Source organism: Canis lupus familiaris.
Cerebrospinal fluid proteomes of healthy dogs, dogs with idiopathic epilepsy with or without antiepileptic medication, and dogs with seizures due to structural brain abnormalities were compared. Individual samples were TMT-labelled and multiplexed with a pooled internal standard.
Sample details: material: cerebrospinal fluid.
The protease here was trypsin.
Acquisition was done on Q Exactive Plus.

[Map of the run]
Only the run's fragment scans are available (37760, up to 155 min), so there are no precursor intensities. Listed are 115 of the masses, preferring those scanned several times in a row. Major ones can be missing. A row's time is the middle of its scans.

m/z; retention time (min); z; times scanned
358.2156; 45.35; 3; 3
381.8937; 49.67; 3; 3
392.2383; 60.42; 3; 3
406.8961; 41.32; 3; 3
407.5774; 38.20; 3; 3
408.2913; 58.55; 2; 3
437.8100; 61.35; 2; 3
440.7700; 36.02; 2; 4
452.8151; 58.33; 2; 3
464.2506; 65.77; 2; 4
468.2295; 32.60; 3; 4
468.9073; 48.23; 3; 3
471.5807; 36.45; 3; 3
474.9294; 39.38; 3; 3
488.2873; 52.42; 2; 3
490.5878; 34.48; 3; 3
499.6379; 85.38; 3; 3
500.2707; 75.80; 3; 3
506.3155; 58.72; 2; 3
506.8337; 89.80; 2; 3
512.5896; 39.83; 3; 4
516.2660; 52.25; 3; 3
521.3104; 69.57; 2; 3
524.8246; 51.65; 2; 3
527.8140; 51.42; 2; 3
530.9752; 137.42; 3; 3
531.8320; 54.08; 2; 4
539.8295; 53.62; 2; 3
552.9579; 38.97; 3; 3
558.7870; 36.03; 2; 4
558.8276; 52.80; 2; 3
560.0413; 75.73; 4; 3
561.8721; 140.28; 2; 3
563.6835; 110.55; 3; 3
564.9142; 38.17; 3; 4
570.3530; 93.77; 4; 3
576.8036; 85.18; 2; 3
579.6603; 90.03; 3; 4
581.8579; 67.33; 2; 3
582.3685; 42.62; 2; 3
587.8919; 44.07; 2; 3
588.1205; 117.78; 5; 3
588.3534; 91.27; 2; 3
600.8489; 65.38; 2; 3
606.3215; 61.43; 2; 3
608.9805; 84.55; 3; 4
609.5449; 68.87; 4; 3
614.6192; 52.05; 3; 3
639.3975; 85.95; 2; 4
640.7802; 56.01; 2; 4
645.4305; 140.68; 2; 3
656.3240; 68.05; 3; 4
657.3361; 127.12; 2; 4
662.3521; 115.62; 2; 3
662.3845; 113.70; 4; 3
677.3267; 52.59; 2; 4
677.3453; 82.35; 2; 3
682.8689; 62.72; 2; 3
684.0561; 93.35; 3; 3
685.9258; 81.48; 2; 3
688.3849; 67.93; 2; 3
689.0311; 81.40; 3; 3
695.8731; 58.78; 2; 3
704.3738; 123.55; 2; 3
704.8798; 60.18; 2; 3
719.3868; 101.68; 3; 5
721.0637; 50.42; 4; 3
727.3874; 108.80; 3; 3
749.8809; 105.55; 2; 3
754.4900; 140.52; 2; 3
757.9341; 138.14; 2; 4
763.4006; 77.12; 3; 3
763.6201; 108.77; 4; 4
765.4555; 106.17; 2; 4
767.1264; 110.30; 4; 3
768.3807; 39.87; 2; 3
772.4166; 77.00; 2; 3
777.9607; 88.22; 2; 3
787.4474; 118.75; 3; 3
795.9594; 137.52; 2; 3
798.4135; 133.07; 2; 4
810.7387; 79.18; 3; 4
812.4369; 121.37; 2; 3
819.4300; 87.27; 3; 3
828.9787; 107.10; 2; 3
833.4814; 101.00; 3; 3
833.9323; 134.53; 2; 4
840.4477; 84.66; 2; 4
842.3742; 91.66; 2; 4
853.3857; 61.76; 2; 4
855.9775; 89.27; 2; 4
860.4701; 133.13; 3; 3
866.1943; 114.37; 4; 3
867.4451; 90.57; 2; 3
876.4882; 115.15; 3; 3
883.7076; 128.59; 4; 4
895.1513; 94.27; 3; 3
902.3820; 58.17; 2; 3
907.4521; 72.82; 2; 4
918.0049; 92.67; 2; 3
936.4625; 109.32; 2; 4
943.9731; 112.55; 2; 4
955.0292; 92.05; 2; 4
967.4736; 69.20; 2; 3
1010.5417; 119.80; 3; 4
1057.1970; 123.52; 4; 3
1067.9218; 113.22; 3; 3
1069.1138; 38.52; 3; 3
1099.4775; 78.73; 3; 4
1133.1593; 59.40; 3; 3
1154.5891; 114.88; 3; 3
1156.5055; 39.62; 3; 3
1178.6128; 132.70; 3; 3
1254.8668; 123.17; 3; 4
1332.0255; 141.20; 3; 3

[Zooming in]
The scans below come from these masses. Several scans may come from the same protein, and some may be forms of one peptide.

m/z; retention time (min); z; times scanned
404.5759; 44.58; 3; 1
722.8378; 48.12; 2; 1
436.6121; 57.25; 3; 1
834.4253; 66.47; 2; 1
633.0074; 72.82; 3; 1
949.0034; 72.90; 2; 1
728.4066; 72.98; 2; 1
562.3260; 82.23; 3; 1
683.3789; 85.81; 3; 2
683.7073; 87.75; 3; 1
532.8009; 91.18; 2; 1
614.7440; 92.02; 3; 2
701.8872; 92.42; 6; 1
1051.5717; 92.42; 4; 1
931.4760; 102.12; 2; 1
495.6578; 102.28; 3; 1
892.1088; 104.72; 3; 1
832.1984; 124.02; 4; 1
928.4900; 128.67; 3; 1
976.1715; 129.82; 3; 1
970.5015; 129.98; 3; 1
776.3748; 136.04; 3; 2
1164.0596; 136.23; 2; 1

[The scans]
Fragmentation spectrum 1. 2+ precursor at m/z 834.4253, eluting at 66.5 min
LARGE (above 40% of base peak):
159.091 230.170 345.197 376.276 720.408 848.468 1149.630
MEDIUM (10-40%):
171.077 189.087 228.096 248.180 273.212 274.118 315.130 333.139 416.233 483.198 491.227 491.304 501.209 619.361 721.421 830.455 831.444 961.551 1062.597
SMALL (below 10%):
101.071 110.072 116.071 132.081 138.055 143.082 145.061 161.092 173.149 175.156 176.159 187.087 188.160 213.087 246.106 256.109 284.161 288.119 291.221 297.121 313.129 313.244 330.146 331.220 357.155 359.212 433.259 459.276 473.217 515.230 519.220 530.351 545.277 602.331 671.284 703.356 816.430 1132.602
Peak labels: 101.071: Q immonium; 145.061: internal GS; 159.091: W immonium; 161.092: a(2); 171.077: b(2)-18; 189.087: b(2); 228.096: b(3)-18; 230.170: whole tag; 246.106: b(3); 256.109: internal SW-18; 274.118: internal SW; 315.130: b(4)-18; 333.139: b(4); 376.276: y(1); 491.227: a(5); 491.304: y(2); 501.209: b(5)-18; 519.220: b(5); 602.331: y(3)-17; 619.361: y(3); 703.356: y(10)-17(2+); 720.408: y(4); 830.455: y(5)-18; 831.444: y(5)-17; 848.468: y(5); 961.551: y(6); 1062.597: y(7); 1132.602: y(8)-17; 1149.630: y(8)
What it could be:
  STGSWSTLQTQDK[+229.1629]: 0.99
Protein: Complement factor B (CFB, A0A8I3NLH3)

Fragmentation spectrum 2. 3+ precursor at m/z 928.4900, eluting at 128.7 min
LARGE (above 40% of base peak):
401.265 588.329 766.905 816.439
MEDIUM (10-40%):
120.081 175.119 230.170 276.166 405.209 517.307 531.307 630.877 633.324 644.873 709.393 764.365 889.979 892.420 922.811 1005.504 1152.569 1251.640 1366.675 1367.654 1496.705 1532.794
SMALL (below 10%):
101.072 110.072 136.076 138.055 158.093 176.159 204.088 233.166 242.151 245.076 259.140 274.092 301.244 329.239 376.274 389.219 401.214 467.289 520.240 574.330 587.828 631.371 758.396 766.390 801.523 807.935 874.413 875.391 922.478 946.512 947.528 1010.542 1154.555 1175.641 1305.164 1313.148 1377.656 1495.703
Peak labels: 101.072: Q immonium; 120.081: F immonium; 158.093: y(1)-17; 175.119: y(1); 230.170: whole tag; 242.151: internal IQ; 245.076: internal ED; 259.140: y(2)-17; 276.166: y(2); 301.244: a(1); 329.239: b(1); 389.219: internal FIQ; 401.265: b(3)(2+); 405.209: y(3); 520.240: y(4); 531.307: b(5)(2+); 588.329: b(6)(2+); 633.324: y(5); 644.873: b(7)(2+); 709.393: b(8)(2+); 758.396: b(9)-17(2+); 764.365: y(6); 766.905: b(9)(2+); 801.523: b(3); 807.935: b(10)-17(2+); 816.439: b(10)(2+); 874.413: y(7)-18; 875.391: y(7)-17; 889.979: b(11)(2+); 892.420: y(7); 922.478: prec-18(3+); 922.811: prec-17(3+); 946.512: b(12)(2+); 1005.504: y(8); 1010.542: b(13)(2+); 1152.569: y(9); 1175.641: b(6); 1251.640: y(10); 1305.164: b(18)(2+); 1366.675: y(11); 1495.703: y(12); 1496.705: y(12) 13C; 1532.794: b(9)
What it could be:
  [+229.1629]-VK[+229.1629]DMENLEDVFIQMLDETR: 0.90
Protein: Complement factor B (CFB, A0A8I3NLH3)

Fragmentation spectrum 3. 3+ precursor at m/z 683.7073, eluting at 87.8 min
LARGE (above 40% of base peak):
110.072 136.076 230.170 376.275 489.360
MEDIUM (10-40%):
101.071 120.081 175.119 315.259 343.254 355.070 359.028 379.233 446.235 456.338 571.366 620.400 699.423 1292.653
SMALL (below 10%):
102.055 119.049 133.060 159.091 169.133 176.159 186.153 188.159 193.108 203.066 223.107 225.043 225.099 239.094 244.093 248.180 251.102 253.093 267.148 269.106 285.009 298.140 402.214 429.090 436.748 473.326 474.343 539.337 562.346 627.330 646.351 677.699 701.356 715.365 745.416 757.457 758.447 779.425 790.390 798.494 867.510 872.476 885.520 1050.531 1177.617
Peak labels: 101.071: Q immonium; 102.055: E immonium; 110.072: H immonium; 136.076: Y immonium; 223.107: internal SY-28; 225.099: internal DH-28; 230.170: whole tag; 244.093: internal N[+0.9840]Q; 251.102: internal SY; 253.093: internal DH; 269.106: internal HM; 315.259: a(1); 343.254: b(1); 376.275: y(1); 379.233: y(4)(2+); 436.748: y(5)(2+); 456.338: b(2); 489.360: y(2); 571.366: b(3); 620.400: y(3); 677.699: prec-18(3+); 699.423: b(4); 715.365: b(10)(2+); 757.457: y(4); 798.494: b(5); 867.510: b(6)-18; 872.476: y(5); 885.520: b(6); 1177.617: b(8); 1292.653: b(9)
What it could be:
  [+229.1629]-ILN[+0.9840]QVSYEDHMLK[+229.1629]: 0.99
Protein: Complement factor B (CFB, A0A8I3NLH3)

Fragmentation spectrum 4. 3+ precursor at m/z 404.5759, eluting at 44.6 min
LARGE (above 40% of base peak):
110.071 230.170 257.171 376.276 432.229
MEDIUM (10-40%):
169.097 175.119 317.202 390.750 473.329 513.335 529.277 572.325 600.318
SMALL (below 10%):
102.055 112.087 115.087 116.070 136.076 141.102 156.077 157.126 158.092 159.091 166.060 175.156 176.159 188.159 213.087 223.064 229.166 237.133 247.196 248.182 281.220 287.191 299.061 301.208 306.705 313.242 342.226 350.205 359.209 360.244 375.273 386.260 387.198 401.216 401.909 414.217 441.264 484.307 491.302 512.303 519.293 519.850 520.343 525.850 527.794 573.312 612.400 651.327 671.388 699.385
Peak labels: 110.071: H immonium; 141.102: internal PA-28; 169.097: internal PA; 213.087: internal DP; 230.170: whole tag; 237.133: internal VH; 257.171: y(2)(2+); 306.705: y(3)(2+); 317.202: b(1); 342.226: y(4)(2+); 376.276: y(1); 390.750: y(5)(2+); 414.217: b(2)-18; 432.229: b(2); 513.335: y(2); 529.277: b(3); 572.325: a(4); 600.318: b(4); 612.400: y(3); 671.388: a(5); 699.385: b(5)
What it could be:
  [+229.1629]-SDPAVHK[+229.1629]: 0.99
Protein: Follistatin like 4 (FSTL4, A0A8I3NHE3)

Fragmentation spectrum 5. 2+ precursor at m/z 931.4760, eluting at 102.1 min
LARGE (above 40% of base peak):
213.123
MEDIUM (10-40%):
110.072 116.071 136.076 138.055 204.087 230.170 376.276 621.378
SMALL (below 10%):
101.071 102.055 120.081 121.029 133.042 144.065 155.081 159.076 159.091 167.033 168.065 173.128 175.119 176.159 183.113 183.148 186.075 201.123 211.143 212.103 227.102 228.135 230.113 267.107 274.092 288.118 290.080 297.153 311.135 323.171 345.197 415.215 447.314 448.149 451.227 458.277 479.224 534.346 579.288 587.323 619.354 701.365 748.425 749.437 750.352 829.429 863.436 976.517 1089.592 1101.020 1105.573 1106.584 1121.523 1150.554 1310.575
Peak labels: 101.071: Q immonium; 102.055: E immonium; 116.071: y(1); 133.042: C(cam) immonium; 159.076: b(2); 213.123: y(2); 288.118: b(3); 297.153: internal PAQ; 323.171: internal PGPA; 448.149: b(4); 451.227: internal PGPAQ; 579.288: internal PGPAQQ; 1310.575: b(13)
What it could be:
  SAEC[+57.0215]PGPAQQGNLLILPP: 0.65
Protein: Fetuin B (FETUB, A0A8C0NZ33), if the peptide is right

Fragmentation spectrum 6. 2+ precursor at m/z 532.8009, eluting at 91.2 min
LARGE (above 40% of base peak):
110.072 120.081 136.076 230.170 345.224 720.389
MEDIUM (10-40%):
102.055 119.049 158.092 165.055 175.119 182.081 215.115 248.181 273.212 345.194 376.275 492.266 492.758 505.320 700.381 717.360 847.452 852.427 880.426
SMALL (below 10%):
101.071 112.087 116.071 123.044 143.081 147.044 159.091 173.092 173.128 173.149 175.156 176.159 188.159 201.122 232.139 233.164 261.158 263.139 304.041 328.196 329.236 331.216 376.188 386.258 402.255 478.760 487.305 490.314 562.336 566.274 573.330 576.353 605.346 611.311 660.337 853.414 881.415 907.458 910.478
Peak labels: 112.087: R-17 immonium; 120.081: F immonium; 158.092: y(1)-17; 175.119: y(1); 215.115: y(2)-17; 230.170: whole tag; 232.139: y(2); 328.196: y(3)-17; 345.194: b(1); 345.224: y(3); 376.188: internal FLD; 492.266: b(2); 573.330: y(5); 605.346: b(3); 720.389: b(4)
What it could be:
  [+229.1629]-N[+0.9840]FLDIGR: 0.99
Protein: Complement factor B (CFB, A0A8I3NLH3)

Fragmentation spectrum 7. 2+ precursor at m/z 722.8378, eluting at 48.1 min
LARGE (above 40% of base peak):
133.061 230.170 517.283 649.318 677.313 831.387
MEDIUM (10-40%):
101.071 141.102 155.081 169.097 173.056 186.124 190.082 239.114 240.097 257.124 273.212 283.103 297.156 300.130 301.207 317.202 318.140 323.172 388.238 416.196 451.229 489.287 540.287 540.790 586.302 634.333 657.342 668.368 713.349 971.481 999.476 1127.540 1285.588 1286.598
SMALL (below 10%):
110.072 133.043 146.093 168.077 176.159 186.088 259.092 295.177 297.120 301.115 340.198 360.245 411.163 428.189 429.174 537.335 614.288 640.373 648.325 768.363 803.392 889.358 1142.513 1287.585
Peak labels: 101.071: Q immonium; 133.043: C(cam) immonium; 133.061: y(1); 141.102: internal PA-28; 155.081: internal PG; 169.097: internal PA; 173.056: y(2)-17; 186.088: internal QG; 190.082: y(2); 230.170: whole tag; 257.124: internal QQ; 297.156: internal PAQ; 300.130: y(3)-18; 301.115: y(3)-17; 317.202: b(1); 318.140: y(3); 323.172: internal PGPA; 360.245: a(2); 388.238: b(2); 428.189: y(4)-18; 429.174: y(4)-17; 451.229: internal PGPAQ; 489.287: a(3); 517.283: b(3); 614.288: y(6); 649.318: a(4); 677.313: b(4); 768.363: y(8); 803.392: a(6); 831.387: b(6); 971.481: a(8); 999.476: b(8); 1127.540: b(9)
What it could be:
  [+229.1629]-SAEC[+57.0215]PGPAQQGN: 0.99
Protein: Fetuin B (FETUB, A0A8C0NZ33)

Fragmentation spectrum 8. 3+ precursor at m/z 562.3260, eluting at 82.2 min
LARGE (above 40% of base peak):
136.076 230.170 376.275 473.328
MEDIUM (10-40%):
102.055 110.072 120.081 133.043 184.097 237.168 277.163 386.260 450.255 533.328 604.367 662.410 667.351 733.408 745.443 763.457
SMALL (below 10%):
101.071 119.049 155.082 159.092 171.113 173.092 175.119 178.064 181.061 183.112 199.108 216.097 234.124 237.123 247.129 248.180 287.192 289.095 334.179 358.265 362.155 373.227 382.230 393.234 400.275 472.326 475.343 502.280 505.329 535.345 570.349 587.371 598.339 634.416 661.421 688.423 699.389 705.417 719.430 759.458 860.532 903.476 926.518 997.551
Peak labels: 136.076: Y immonium; 155.082: internal AT-18; 171.113: internal GL; 173.092: internal AT; 216.097: internal TN; 230.170: whole tag; 237.168: y(2)(2+); 358.265: y(1)-18; 376.275: y(1); 393.234: b(1); 450.255: b(2); 473.328: y(2); 535.345: a(3); 570.349: y(3)-17; 587.371: y(3); 634.416: a(4); 662.410: b(4); 688.423: y(4); 745.443: b(5)-18; 759.458: y(5); 763.457: b(5); 926.518: b(6); 997.551: b(7)
What it could be:
  [+229.1629]-YGLVTYATNPK[+229.1629]: 0.99
Protein: Complement factor B (CFB, A0A8I3NLH3)

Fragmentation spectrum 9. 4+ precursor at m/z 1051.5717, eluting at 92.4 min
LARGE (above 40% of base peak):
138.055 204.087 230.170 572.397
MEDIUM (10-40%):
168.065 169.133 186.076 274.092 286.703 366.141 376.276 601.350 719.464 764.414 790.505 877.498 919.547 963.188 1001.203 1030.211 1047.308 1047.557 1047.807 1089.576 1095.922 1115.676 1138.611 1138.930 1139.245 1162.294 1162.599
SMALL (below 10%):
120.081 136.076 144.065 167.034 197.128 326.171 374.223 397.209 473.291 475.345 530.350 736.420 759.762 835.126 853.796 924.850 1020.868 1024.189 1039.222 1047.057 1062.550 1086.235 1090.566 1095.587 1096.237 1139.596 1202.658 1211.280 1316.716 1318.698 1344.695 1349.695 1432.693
Peak labels: 120.081: F immonium; 136.076: Y immonium; 169.133: internal PV-28; 197.128: internal PV; 230.170: whole tag; 286.703: y(3)(2+); 326.171: internal LPD; 374.223: b(2); 376.276: y(1); 397.209: internal PVEA; 473.291: b(3); 475.345: y(2); 572.397: y(3); 601.350: b(4); 719.464: y(4); 736.420: a(5); 764.414: b(5); 790.505: y(5); 853.796: b(17)(3+); 877.498: b(6); 919.547: y(6); 963.188: b(20)(3+); 1001.203: b(21)(3+); 1030.211: b(22)(3+); 1047.057: prec-18(4+); 1047.308: prec-17(4+); 1047.557: prec-17(4+) 13C; 1047.807: prec-17(4+) 13C2; 1062.550: b(23)(3+); 1089.576: b(8); 1095.587: b(24)(3+); 1095.922: b(24)(3+) 13C; 1115.676: y(8); 1138.611: b(25)(3+); 1162.294: b(26)(3+); 1202.658: b(9); 1211.280: b(27)(3+); 1316.716: y(10); 1432.693: b(11)
What it could be:
  [+229.1629]-GSVQYLPDLDDEK[+229.1629]K[+229.1629]PEGAQENSPVEAFPVK[+229.1629]: 0.99
Protein: Fetuin B (FETUB, A0A8C0NZ33)

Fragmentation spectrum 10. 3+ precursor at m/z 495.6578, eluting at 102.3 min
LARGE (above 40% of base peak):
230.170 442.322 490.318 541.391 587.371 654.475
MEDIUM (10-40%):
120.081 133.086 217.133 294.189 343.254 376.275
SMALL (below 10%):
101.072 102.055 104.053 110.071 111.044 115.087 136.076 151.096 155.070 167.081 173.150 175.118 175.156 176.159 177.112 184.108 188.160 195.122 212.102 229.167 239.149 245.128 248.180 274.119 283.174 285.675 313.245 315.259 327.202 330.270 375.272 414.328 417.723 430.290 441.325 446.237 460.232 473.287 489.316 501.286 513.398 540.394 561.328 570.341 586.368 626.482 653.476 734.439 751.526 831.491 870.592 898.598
Peak labels: 120.081: F immonium; 184.108: internal PN-28; 212.102: internal PN; 217.133: internal PF-28; 230.170: whole tag; 245.128: internal PF; 285.675: y(3)-17(2+); 294.189: y(3)(2+); 315.259: a(1); 343.254: b(1); 376.275: y(1); 414.328: a(2); 442.322: b(2); 473.287: y(2)-17; 490.318: y(2); 513.398: a(3); 541.391: b(3); 570.341: y(3)-17; 587.371: y(3); 626.482: a(4); 654.475: b(4); 734.439: y(4); 751.526: b(5); 831.491: y(5); 898.598: b(6)
What it could be:
  [+229.1629]-LVVLPFPNK[+229.1629]: 0.99
Protein: Fetuin B (FETUB, A0A8C0NZ33)

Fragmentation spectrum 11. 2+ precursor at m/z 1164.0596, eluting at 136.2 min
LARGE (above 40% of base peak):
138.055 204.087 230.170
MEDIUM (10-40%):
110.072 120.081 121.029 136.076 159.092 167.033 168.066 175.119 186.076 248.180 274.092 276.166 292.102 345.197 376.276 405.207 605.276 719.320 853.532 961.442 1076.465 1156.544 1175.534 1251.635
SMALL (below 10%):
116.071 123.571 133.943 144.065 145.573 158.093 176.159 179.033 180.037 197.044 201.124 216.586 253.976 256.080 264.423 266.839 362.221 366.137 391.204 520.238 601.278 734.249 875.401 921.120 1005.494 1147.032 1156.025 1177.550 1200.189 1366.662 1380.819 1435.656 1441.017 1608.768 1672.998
Compared with scan 2, the neutral mass is about 456.34 Da lighter. Recurring here: scan 2's y(1), y(2), y(3), y(4), y(8), y(10) and y(11). Moved by the same mass: scan 2's b(9) to 1076.465 (b(7) here).
Peak labels: 120.081: F immonium; 158.093: y(1)-17; 175.119: y(1); 230.170: whole tag; 276.166: y(2); 345.197: b(1); 405.207: y(3); 520.238: y(4); 605.276: b(3); 719.320: b(4); 875.401: y(7)-17; 961.442: b(6); 1005.494: y(8); 1076.465: b(7); 1175.534: b(8); 1251.635: y(10); 1366.662: y(11); 1608.768: y(13)
What it could be:
  [+229.1629]-DMENLEDVFIQMLDETR: 0.99
Protein: Complement factor B (CFB, A0A8I3NLH3)

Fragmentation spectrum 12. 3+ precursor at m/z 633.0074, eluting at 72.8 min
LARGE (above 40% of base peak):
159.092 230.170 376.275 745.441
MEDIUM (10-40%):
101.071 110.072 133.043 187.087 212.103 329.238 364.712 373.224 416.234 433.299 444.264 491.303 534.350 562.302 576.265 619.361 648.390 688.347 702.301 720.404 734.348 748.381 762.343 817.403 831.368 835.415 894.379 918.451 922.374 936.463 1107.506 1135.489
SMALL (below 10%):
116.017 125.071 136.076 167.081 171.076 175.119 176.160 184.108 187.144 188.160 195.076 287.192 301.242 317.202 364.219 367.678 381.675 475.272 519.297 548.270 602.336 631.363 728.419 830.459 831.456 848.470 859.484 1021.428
Relative to scan 1, the neutral mass is about 229.16 Da heavier. Recurring here: that scan's y(1), y(2), y(3), y(4) and y(5). Shifted by that mass: that scan's b(3) to 475.272, b(4) to 562.302, b(5) to 748.381.
Peak labels: 101.071: Q immonium; 159.092: W immonium; 230.170: whole tag; 317.202: b(1); 376.275: y(1); 475.272: b(3); 491.303: y(2); 562.302: b(4); 602.336: y(3)-17; 619.361: y(3); 720.404: y(4); 748.381: b(5); 817.403: b(6)-18; 830.459: y(5)-18; 831.456: y(5)-18 13C; 835.415: b(6); 848.470: y(5); 918.451: b(7)-18; 936.463: b(7)
What it could be:
  [+229.1629]-STGSWSTLQTQDK[+229.1629]: 0.99
Protein: Complement factor B (CFB, A0A8I3NLH3)

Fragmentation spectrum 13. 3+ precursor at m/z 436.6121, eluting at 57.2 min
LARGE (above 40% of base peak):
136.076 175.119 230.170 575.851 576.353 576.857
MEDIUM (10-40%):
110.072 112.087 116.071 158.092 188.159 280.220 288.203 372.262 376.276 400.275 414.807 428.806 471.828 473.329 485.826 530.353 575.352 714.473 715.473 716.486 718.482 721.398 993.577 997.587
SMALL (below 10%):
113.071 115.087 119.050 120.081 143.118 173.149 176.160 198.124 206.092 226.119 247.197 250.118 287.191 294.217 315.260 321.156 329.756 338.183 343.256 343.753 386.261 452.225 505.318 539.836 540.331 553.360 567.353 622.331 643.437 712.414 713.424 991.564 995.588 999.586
Peak labels: 112.087: R-17 immonium; 136.076: Y immonium; 158.092: y(1)-17; 175.119: y(1); 230.170: whole tag; 294.217: b(1)(2+); 321.156: y(2)-17; 338.183: y(2); 343.753: b(2)(2+); 372.262: b(3)(2+); 428.806: b(4)(2+); 452.225: y(3); 485.826: b(5)(2+); 567.353: b(6)(2+); 622.331: y(5); 721.398: y(6)
What it could be:
  [+229.1629]-K[+229.1629]VGINYR: 0.99
Protein: Complement factor B (CFB, A0A8I3NLH3)

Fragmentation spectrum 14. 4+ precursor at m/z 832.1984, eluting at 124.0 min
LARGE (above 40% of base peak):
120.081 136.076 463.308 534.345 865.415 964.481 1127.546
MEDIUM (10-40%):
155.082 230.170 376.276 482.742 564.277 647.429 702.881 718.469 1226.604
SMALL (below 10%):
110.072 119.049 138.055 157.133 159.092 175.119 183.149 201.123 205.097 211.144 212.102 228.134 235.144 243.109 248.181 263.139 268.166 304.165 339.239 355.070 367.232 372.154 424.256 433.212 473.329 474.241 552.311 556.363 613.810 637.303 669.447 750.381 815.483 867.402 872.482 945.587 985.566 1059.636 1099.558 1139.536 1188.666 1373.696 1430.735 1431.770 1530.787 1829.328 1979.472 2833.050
Peak labels: 120.081: F immonium; 136.076: Y immonium; 155.082: internal GP; 183.149: internal PL-28; 205.097: internal FG; 211.144: internal PL; 228.134: internal NI; 230.170: whole tag; 235.144: internal VY-28; 243.109: internal NQ; 263.139: internal VY; 268.166: internal GPL; 304.165: internal VFG; 367.232: internal VGPL; 372.154: internal NQE; 376.276: y(1); 424.256: internal PLVN; 463.308: y(2); 474.241: b(2); 534.345: y(3); 552.311: internal PLVNQ; 637.303: b(3); 647.429: y(4); 718.469: y(5); 750.381: b(4); 815.483: y(6)-17; 865.415: b(5); 945.587: y(7); 964.481: b(6); 1059.636: y(8); 1127.546: b(7); 1226.604: b(8)
What it could be:
  [+229.1629]-EDYLDVYVFGVGPLVNQENINALASK[+229.1629]: 0.99
Protein: Complement factor B (CFB, A0A8I3NLH3)

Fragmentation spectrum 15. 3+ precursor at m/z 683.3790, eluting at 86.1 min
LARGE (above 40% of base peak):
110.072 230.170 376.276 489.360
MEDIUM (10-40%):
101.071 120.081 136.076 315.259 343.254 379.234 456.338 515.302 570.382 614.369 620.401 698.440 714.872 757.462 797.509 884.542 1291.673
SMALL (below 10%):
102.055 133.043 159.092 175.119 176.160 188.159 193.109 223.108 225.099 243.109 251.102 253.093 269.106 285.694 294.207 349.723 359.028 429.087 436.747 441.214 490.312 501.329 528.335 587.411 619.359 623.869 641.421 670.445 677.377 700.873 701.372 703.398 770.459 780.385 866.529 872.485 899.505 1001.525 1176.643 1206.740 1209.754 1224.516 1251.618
Relative to scan 3, this peptide measures about 0.98 Da lighter. Shared peaks include scan 3's b(2), y(1), y(2), y(3), y(4), y(4)(2+), y(5) and y(5)(2+). Moved by the same mass: scan 3's b(3) to 570.382, b(4) to 698.440, b(5) to 797.509, b(6) to 884.542, b(8) to 1176.643.
Peak labels: 101.071: Q immonium; 102.055: E immonium; 110.072: H immonium; 136.076: Y immonium; 223.108: internal SY-28; 225.099: internal DH-28; 230.170: whole tag; 243.109: internal NQ; 251.102: internal SY; 253.093: internal DH; 269.106: internal HM; 315.259: a(1); 343.254: b(1); 376.276: y(1); 379.234: y(4)(2+); 436.747: y(5)(2+); 456.338: b(2); 489.360: y(2); 570.382: b(3); 620.401: y(3); 670.445: a(4); 677.377: prec-18(3+); 698.440: b(4); 714.872: b(10)(2+); 757.462: y(4); 780.385: b(11)(2+); 797.509: b(5); 866.529: b(6)-18; 872.485: y(5); 884.542: b(6); 1001.525: y(6); 1176.643: b(8); 1251.618: y(8); 1291.673: b(9)
What it could be:
  [+229.1629]-ILNQVSYEDHMLK[+229.1629]: 0.99
Protein: Complement factor B (CFB, A0A8I3NLH3)

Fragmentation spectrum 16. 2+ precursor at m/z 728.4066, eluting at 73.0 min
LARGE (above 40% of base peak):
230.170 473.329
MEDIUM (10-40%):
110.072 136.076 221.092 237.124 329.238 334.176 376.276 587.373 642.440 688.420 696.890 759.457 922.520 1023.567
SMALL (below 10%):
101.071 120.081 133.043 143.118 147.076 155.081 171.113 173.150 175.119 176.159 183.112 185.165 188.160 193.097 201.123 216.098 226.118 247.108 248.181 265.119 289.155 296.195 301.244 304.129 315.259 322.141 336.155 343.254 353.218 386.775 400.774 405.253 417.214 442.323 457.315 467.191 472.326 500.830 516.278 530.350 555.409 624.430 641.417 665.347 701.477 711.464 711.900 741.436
Relative to scan 8, this peptide measures about 229.16 Da lighter. The peaks in common include scan 8's y(1), y(2), y(3), y(4) and y(5). Moved by the same mass: scan 8's b(2) to 221.092.
Peak labels: 136.076: Y immonium; 143.118: internal GL-28; 171.113: internal GL; 183.112: internal VT-18; 193.097: a(2); 201.123: internal VT; 216.098: internal TN; 221.092: b(2); 230.170: whole tag; 237.124: internal TY-28; 247.108: internal TY-18; 265.119: internal TY; 334.176: b(3); 336.155: internal TYA; 376.276: y(1); 473.329: y(2); 516.278: b(5)-18; 587.373: y(3); 688.420: y(4); 759.457: y(5); 922.520: y(6); 1023.567: y(7)
What it could be:
  YGLVTYATNPK[+229.1629]: 0.99
Protein: Complement factor B (CFB, A0A8I3NLH3)

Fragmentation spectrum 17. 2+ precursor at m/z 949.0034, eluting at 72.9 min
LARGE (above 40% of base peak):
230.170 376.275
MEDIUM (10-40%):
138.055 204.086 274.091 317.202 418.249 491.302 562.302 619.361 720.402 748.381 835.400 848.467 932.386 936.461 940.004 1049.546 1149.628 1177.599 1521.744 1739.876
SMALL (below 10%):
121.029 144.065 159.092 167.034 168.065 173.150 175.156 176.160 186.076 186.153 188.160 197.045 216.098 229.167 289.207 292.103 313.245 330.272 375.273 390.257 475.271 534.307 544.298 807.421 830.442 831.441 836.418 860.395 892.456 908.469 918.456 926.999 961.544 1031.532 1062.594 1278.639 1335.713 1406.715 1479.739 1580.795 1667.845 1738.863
Same neutral mass as scan 12, in a different charge state and at about the same time. The peaks in common include scan 12's b(4), b(5), b(7), y(1), y(2), y(3), y(4) and y(5).
Peak labels: 159.092: W immonium; 230.170: whole tag; 289.207: a(1); 317.202: b(1); 376.275: y(1); 390.257: a(2); 418.249: b(2); 475.271: b(3); 491.302: y(2); 534.307: a(4); 544.298: b(4)-18; 562.302: b(4); 619.361: y(3); 720.402: y(4); 748.381: b(5); 831.441: y(5)-17; 848.467: y(5); 908.469: a(7); 918.456: b(7)-18; 936.461: b(7); 940.004: prec-18(2+); 961.544: y(6); 1031.532: b(8)-18; 1049.546: b(8); 1062.594: y(7); 1149.628: y(8); 1177.599: b(9); 1278.639: b(10); 1335.713: y(9); 1406.715: b(11); 1521.744: b(12); 1580.795: y(12)
What it could be:
  [+229.1629]-STGSWSTLQTQDK[+229.1629]: 0.99
Protein: Complement factor B (CFB, A0A8I3NLH3)

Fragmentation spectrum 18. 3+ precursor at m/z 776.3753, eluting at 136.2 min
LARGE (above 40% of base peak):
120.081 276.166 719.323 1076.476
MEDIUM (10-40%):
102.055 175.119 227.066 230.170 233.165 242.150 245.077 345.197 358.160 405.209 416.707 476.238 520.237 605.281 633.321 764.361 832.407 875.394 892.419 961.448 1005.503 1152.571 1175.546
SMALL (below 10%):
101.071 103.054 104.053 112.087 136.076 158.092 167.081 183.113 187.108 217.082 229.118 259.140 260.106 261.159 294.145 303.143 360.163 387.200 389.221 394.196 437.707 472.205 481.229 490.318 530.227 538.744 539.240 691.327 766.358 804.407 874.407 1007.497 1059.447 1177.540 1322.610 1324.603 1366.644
The same neutral mass as scan 11, in a different charge state and at about the same time. Shared peaks include that scan's b(6), b(7), b(8), y(1), y(2), y(3), y(4) and y(8).
Peak labels: 101.071: Q immonium; 102.055: E immonium; 104.053: M immonium; 112.087: R-17 immonium; 120.081: F immonium; 158.092: y(1)-17; 175.119: y(1); 217.082: internal ED-28; 227.066: internal ED-18; 229.118: internal LD; 230.170: whole tag; 233.165: internal FI-28; 242.150: internal IQ; 245.077: internal ED; 259.140: y(2)-17; 260.106: internal QM; 261.159: internal FI; 276.166: y(2); 345.197: b(1); 358.160: internal LED; 387.200: y(3)-18; 389.221: internal FIQ; 405.209: y(3); 437.707: y(7)-18(2+); 472.205: internal NLED; 476.238: b(2); 520.237: y(4); 605.281: b(3); 633.321: y(5); 691.327: a(4); 719.323: b(4); 764.361: y(6); 804.407: a(5); 832.407: b(5); 874.407: y(7)-18; 875.394: y(7)-17; 892.419: y(7); 961.448: b(6); 1005.503: y(8); 1059.447: b(7)-17; 1076.476: b(7); 1152.571: y(9); 1175.546: b(8); 1322.610: b(9)
What it could be:
  [+229.1629]-DMENLEDVFIQMLDETR: 0.99
Protein: Complement factor B (CFB, A0A8I3NLH3)

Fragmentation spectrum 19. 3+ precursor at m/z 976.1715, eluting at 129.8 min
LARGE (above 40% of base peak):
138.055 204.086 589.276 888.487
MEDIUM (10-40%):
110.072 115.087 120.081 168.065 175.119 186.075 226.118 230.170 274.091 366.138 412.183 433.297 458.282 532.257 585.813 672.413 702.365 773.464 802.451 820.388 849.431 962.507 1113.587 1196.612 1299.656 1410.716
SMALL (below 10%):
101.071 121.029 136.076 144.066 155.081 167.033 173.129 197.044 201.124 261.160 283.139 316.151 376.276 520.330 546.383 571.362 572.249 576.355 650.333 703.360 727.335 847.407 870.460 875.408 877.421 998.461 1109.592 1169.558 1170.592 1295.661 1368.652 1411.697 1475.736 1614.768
Peak labels: 101.071: Q immonium; 120.081: F immonium; 155.081: internal GP; 173.129: internal SL-28; 175.119: y(1); 201.124: internal SL; 230.170: whole tag; 261.160: internal FL; 316.151: internal SLD; 458.282: b(2); 532.257: y(4); 571.362: b(3); 572.249: y(5)-17; 589.276: y(5); 672.413: b(4); 702.365: y(6); 773.464: b(5); 849.431: y(7); 888.487: b(6); 962.507: y(8); 1109.592: y(9); 1169.558: y(21)-17(2+); 1196.612: y(10); 1295.661: y(11); 1410.716: y(12)
What it could be:
  [+229.1629]-LDLTTDP[+15.9949]QGESLDVSFLFLGPMER at M+1: 0.75
Protein: Fetuin B (FETUB, A0A8C0NZ33), if the peptide is right

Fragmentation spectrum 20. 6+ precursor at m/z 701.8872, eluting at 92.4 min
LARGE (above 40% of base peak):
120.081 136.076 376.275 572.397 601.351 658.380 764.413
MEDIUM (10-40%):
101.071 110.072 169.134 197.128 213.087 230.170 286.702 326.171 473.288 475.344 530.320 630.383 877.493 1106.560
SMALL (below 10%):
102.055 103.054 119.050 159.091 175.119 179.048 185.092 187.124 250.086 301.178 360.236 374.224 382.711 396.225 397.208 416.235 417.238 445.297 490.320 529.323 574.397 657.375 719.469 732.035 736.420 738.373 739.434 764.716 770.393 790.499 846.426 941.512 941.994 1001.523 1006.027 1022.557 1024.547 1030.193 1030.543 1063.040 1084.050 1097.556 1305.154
Peak labels: 101.071: Q immonium; 102.055: E immonium; 120.081: F immonium; 136.076: Y immonium; 169.134: internal PV-28; 185.092: internal SP; 197.128: internal PV; 213.087: internal PD; 230.170: whole tag; 286.702: y(3)(2+); 326.171: internal LPD; 360.236: y(4)(2+); 374.224: b(2); 376.275: y(1); 397.208: internal PVEA; 445.297: a(3); 473.288: b(3); 475.344: y(2); 572.397: y(3); 601.351: b(4); 719.469: y(4); 736.420: a(5); 764.413: b(5); 790.499: y(5); 877.493: b(6)
What it could be:
  [+229.1629]-GSVQYLPDLDDEK[+229.1629]K[+229.1629]PEGAQENSPVEAFPVK[+229.1629] at M+3: 0.85
Protein: Fetuin B (FETUB, A0A8C0NZ33)

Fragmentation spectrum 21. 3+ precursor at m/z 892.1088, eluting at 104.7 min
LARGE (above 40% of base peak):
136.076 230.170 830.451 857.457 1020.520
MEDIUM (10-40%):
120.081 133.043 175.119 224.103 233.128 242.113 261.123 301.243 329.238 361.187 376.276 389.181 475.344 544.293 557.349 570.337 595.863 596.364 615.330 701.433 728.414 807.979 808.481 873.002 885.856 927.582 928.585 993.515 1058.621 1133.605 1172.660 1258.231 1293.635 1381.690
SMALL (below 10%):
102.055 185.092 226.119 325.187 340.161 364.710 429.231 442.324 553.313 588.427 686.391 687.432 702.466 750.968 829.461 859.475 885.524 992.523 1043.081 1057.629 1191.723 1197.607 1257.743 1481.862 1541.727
Peak labels: 102.055: E immonium; 120.081: F immonium; 133.043: C(cam) immonium; 136.076: Y immonium; 175.119: y(1); 185.092: internal PS; 224.103: internal PSG-18; 230.170: whole tag; 233.128: internal YP-28; 242.113: internal PSG; 261.123: internal YP; 325.187: internal PVQ; 389.181: internal PSGF; 544.293: b(3); 553.313: y(5)-17; 570.337: y(5); 615.330: b(4); 728.414: b(5); 829.461: a(6); 830.451: y(7); 857.457: b(6); 992.523: a(7); 993.515: y(8); 1020.520: b(7); 1133.605: b(8); 1197.607: y(10); 1293.635: b(9); 1381.690: y(12); 1541.727: y(13)
What it could be:
  [+229.1629]-EGQALEYLC[+57.0215]PSGFYPYPVQAR: 0.99
Protein: Complement factor B (CFB, A0A8I3NLH3)
Looks chimeric with: [+229.1629]-VLDEFK[+229.1629]PLVDEPQNLVK[+229.1629]/3 at m/z 890.86, with 376.276: y(1); 442.324: b(2); 475.344: y(2); 557.349: b(3); 588.427: y(3); 686.391: b(4); 927.582: y(6)

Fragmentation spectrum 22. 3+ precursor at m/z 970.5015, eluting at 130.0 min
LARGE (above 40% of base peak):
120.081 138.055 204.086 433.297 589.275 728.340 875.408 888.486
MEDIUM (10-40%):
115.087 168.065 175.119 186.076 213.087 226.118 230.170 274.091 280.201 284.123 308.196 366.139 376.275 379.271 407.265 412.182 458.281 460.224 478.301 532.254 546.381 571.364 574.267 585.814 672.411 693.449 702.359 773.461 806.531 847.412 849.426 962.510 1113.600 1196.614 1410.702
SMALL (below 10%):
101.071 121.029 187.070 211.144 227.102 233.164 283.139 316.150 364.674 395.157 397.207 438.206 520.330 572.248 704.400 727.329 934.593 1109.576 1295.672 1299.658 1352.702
Peak labels: 101.071: Q immonium; 120.081: F immonium; 175.119: y(1); 230.170: whole tag; 283.139: internal PQG; 316.150: internal SLD; 412.182: internal PQGE; 458.281: b(2); 532.254: y(4); 571.364: b(3); 572.248: y(5)-17; 589.275: y(5); 672.411: b(4); 702.359: y(6); 773.461: b(5); 849.426: y(7); 888.486: b(6); 962.510: y(8); 1109.576: y(9); 1113.600: b(8); 1196.614: y(10); 1295.672: y(11); 1299.658: b(10); 1410.702: y(12)
What it could be:
  [+229.1629]-LDLTTDPQGESLDVSFLFLGPMER: 0.99
Protein: Fetuin B (FETUB, A0A8C0NZ33)

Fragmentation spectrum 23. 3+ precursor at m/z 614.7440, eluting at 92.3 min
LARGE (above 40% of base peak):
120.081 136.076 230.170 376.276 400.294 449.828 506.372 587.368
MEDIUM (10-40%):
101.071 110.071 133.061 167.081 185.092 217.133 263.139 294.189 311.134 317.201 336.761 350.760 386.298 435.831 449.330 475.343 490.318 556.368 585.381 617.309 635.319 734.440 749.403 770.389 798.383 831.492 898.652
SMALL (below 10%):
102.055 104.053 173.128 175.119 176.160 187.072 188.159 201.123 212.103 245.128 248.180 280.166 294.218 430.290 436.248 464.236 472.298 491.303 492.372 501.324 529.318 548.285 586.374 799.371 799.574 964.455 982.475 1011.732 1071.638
Relative to scan 10, this peptide measures about 357.26 Da heavier. Recurring here: scan 10's y(1), y(2), y(3), y(3)(2+), y(4) and y(5). Shifted by that mass: that scan's b(2) to 799.574 (b(3) here), b(3) to 898.652 (b(4) here), b(4) to 1011.732 (b(5) here).
Peak labels: 120.081: F immonium; 212.103: internal PN; 217.133: internal PF-28; 230.170: whole tag; 245.128: internal PF; 294.189: y(3)(2+); 294.218: b(1)(2+); 350.760: b(2)(2+); 376.276: y(1); 400.294: b(3)(2+); 449.828: b(4)(2+); 490.318: y(2); 506.372: b(5)(2+); 587.368: y(3); 734.440: y(4); 799.574: b(3); 831.492: y(5); 898.652: b(4); 1011.732: b(5)
What it could be:
  [+229.1629]-K[+229.1629]LVVLPFPNK[+229.1629]: 0.99
Protein: Fetuin B (FETUB, A0A8C0NZ33)

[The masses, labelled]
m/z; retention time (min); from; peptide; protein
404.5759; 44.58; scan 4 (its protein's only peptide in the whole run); [+229.1629]-SDPAVHK[+229.1629]; FSTL4 (rests on one peptide)
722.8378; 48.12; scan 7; [+229.1629]-SAEC[+57.0215]PGPAQQGN; FETUB
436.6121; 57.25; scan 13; [+229.1629]-K[+229.1629]VGINYR; CFB
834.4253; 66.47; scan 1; STGSWSTLQTQDK[+229.1629]; CFB
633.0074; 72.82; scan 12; [+229.1629]-STGSWSTLQTQDK[+229.1629]; CFB
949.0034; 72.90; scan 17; [+229.1629]-STGSWSTLQTQDK[+229.1629]; CFB
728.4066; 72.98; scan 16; YGLVTYATNPK[+229.1629]; CFB
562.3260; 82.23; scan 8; [+229.1629]-YGLVTYATNPK[+229.1629]; CFB
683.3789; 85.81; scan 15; [+229.1629]-ILNQVSYEDHMLK[+229.1629]; CFB
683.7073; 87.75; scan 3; [+229.1629]-ILN[+0.9840]QVSYEDHMLK[+229.1629]; CFB
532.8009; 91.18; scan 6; [+229.1629]-N[+0.9840]FLDIGR; CFB
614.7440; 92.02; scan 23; [+229.1629]-K[+229.1629]LVVLPFPNK[+229.1629]; FETUB
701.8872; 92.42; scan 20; [+229.1629]-GSVQYLPDLDDEK[+229.1629]K[+229.1629]PEGAQENSPVEAFPVK[+229.1629] at M+3; FETUB
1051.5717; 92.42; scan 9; [+229.1629]-GSVQYLPDLDDEK[+229.1629]K[+229.1629]PEGAQENSPVEAFPVK[+229.1629]; FETUB
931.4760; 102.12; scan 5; SAEC[+57.0215]PGPAQQGNLLILPP (uncertain); FETUB, if the peptide is right
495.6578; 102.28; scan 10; [+229.1629]-LVVLPFPNK[+229.1629]; FETUB
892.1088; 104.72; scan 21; [+229.1629]-EGQALEYLC[+57.0215]PSGFYPYPVQAR; CFB
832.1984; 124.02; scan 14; [+229.1629]-EDYLDVYVFGVGPLVNQENINALASK[+229.1629]; CFB
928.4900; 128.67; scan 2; [+229.1629]-VK[+229.1629]DMENLEDVFIQMLDETR; CFB
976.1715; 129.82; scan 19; [+229.1629]-LDLTTDP[+15.9949]QGESLDVSFLFLGPMER at M+1 (uncertain); FETUB, if the peptide is right
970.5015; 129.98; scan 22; [+229.1629]-LDLTTDPQGESLDVSFLFLGPMER; FETUB
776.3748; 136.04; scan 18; [+229.1629]-DMENLEDVFIQMLDETR; CFB
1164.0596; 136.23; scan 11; [+229.1629]-DMENLEDVFIQMLDETR; CFB

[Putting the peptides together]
- Scans 1, 2, 3, 6, 8, 11, 12, 13, 14, 15, 16, 17, 18 and 21: 9 peptides of Complement factor B (CFB, A0A8I3NLH3). These scans cover residues 54-74, 78-90, 176-182, 309-319, 338-350, 407-413, 420-445 and 455-473 of its 767 residues.
- Scans 7, 9, 10, 20, 22 and 23: 5 peptides of Fetuin B (FETUB, A0A8C0NZ33). These scans cover residues 301-364 and 368-379 of its 385 residues. Scans 5 and 19 may belong here too.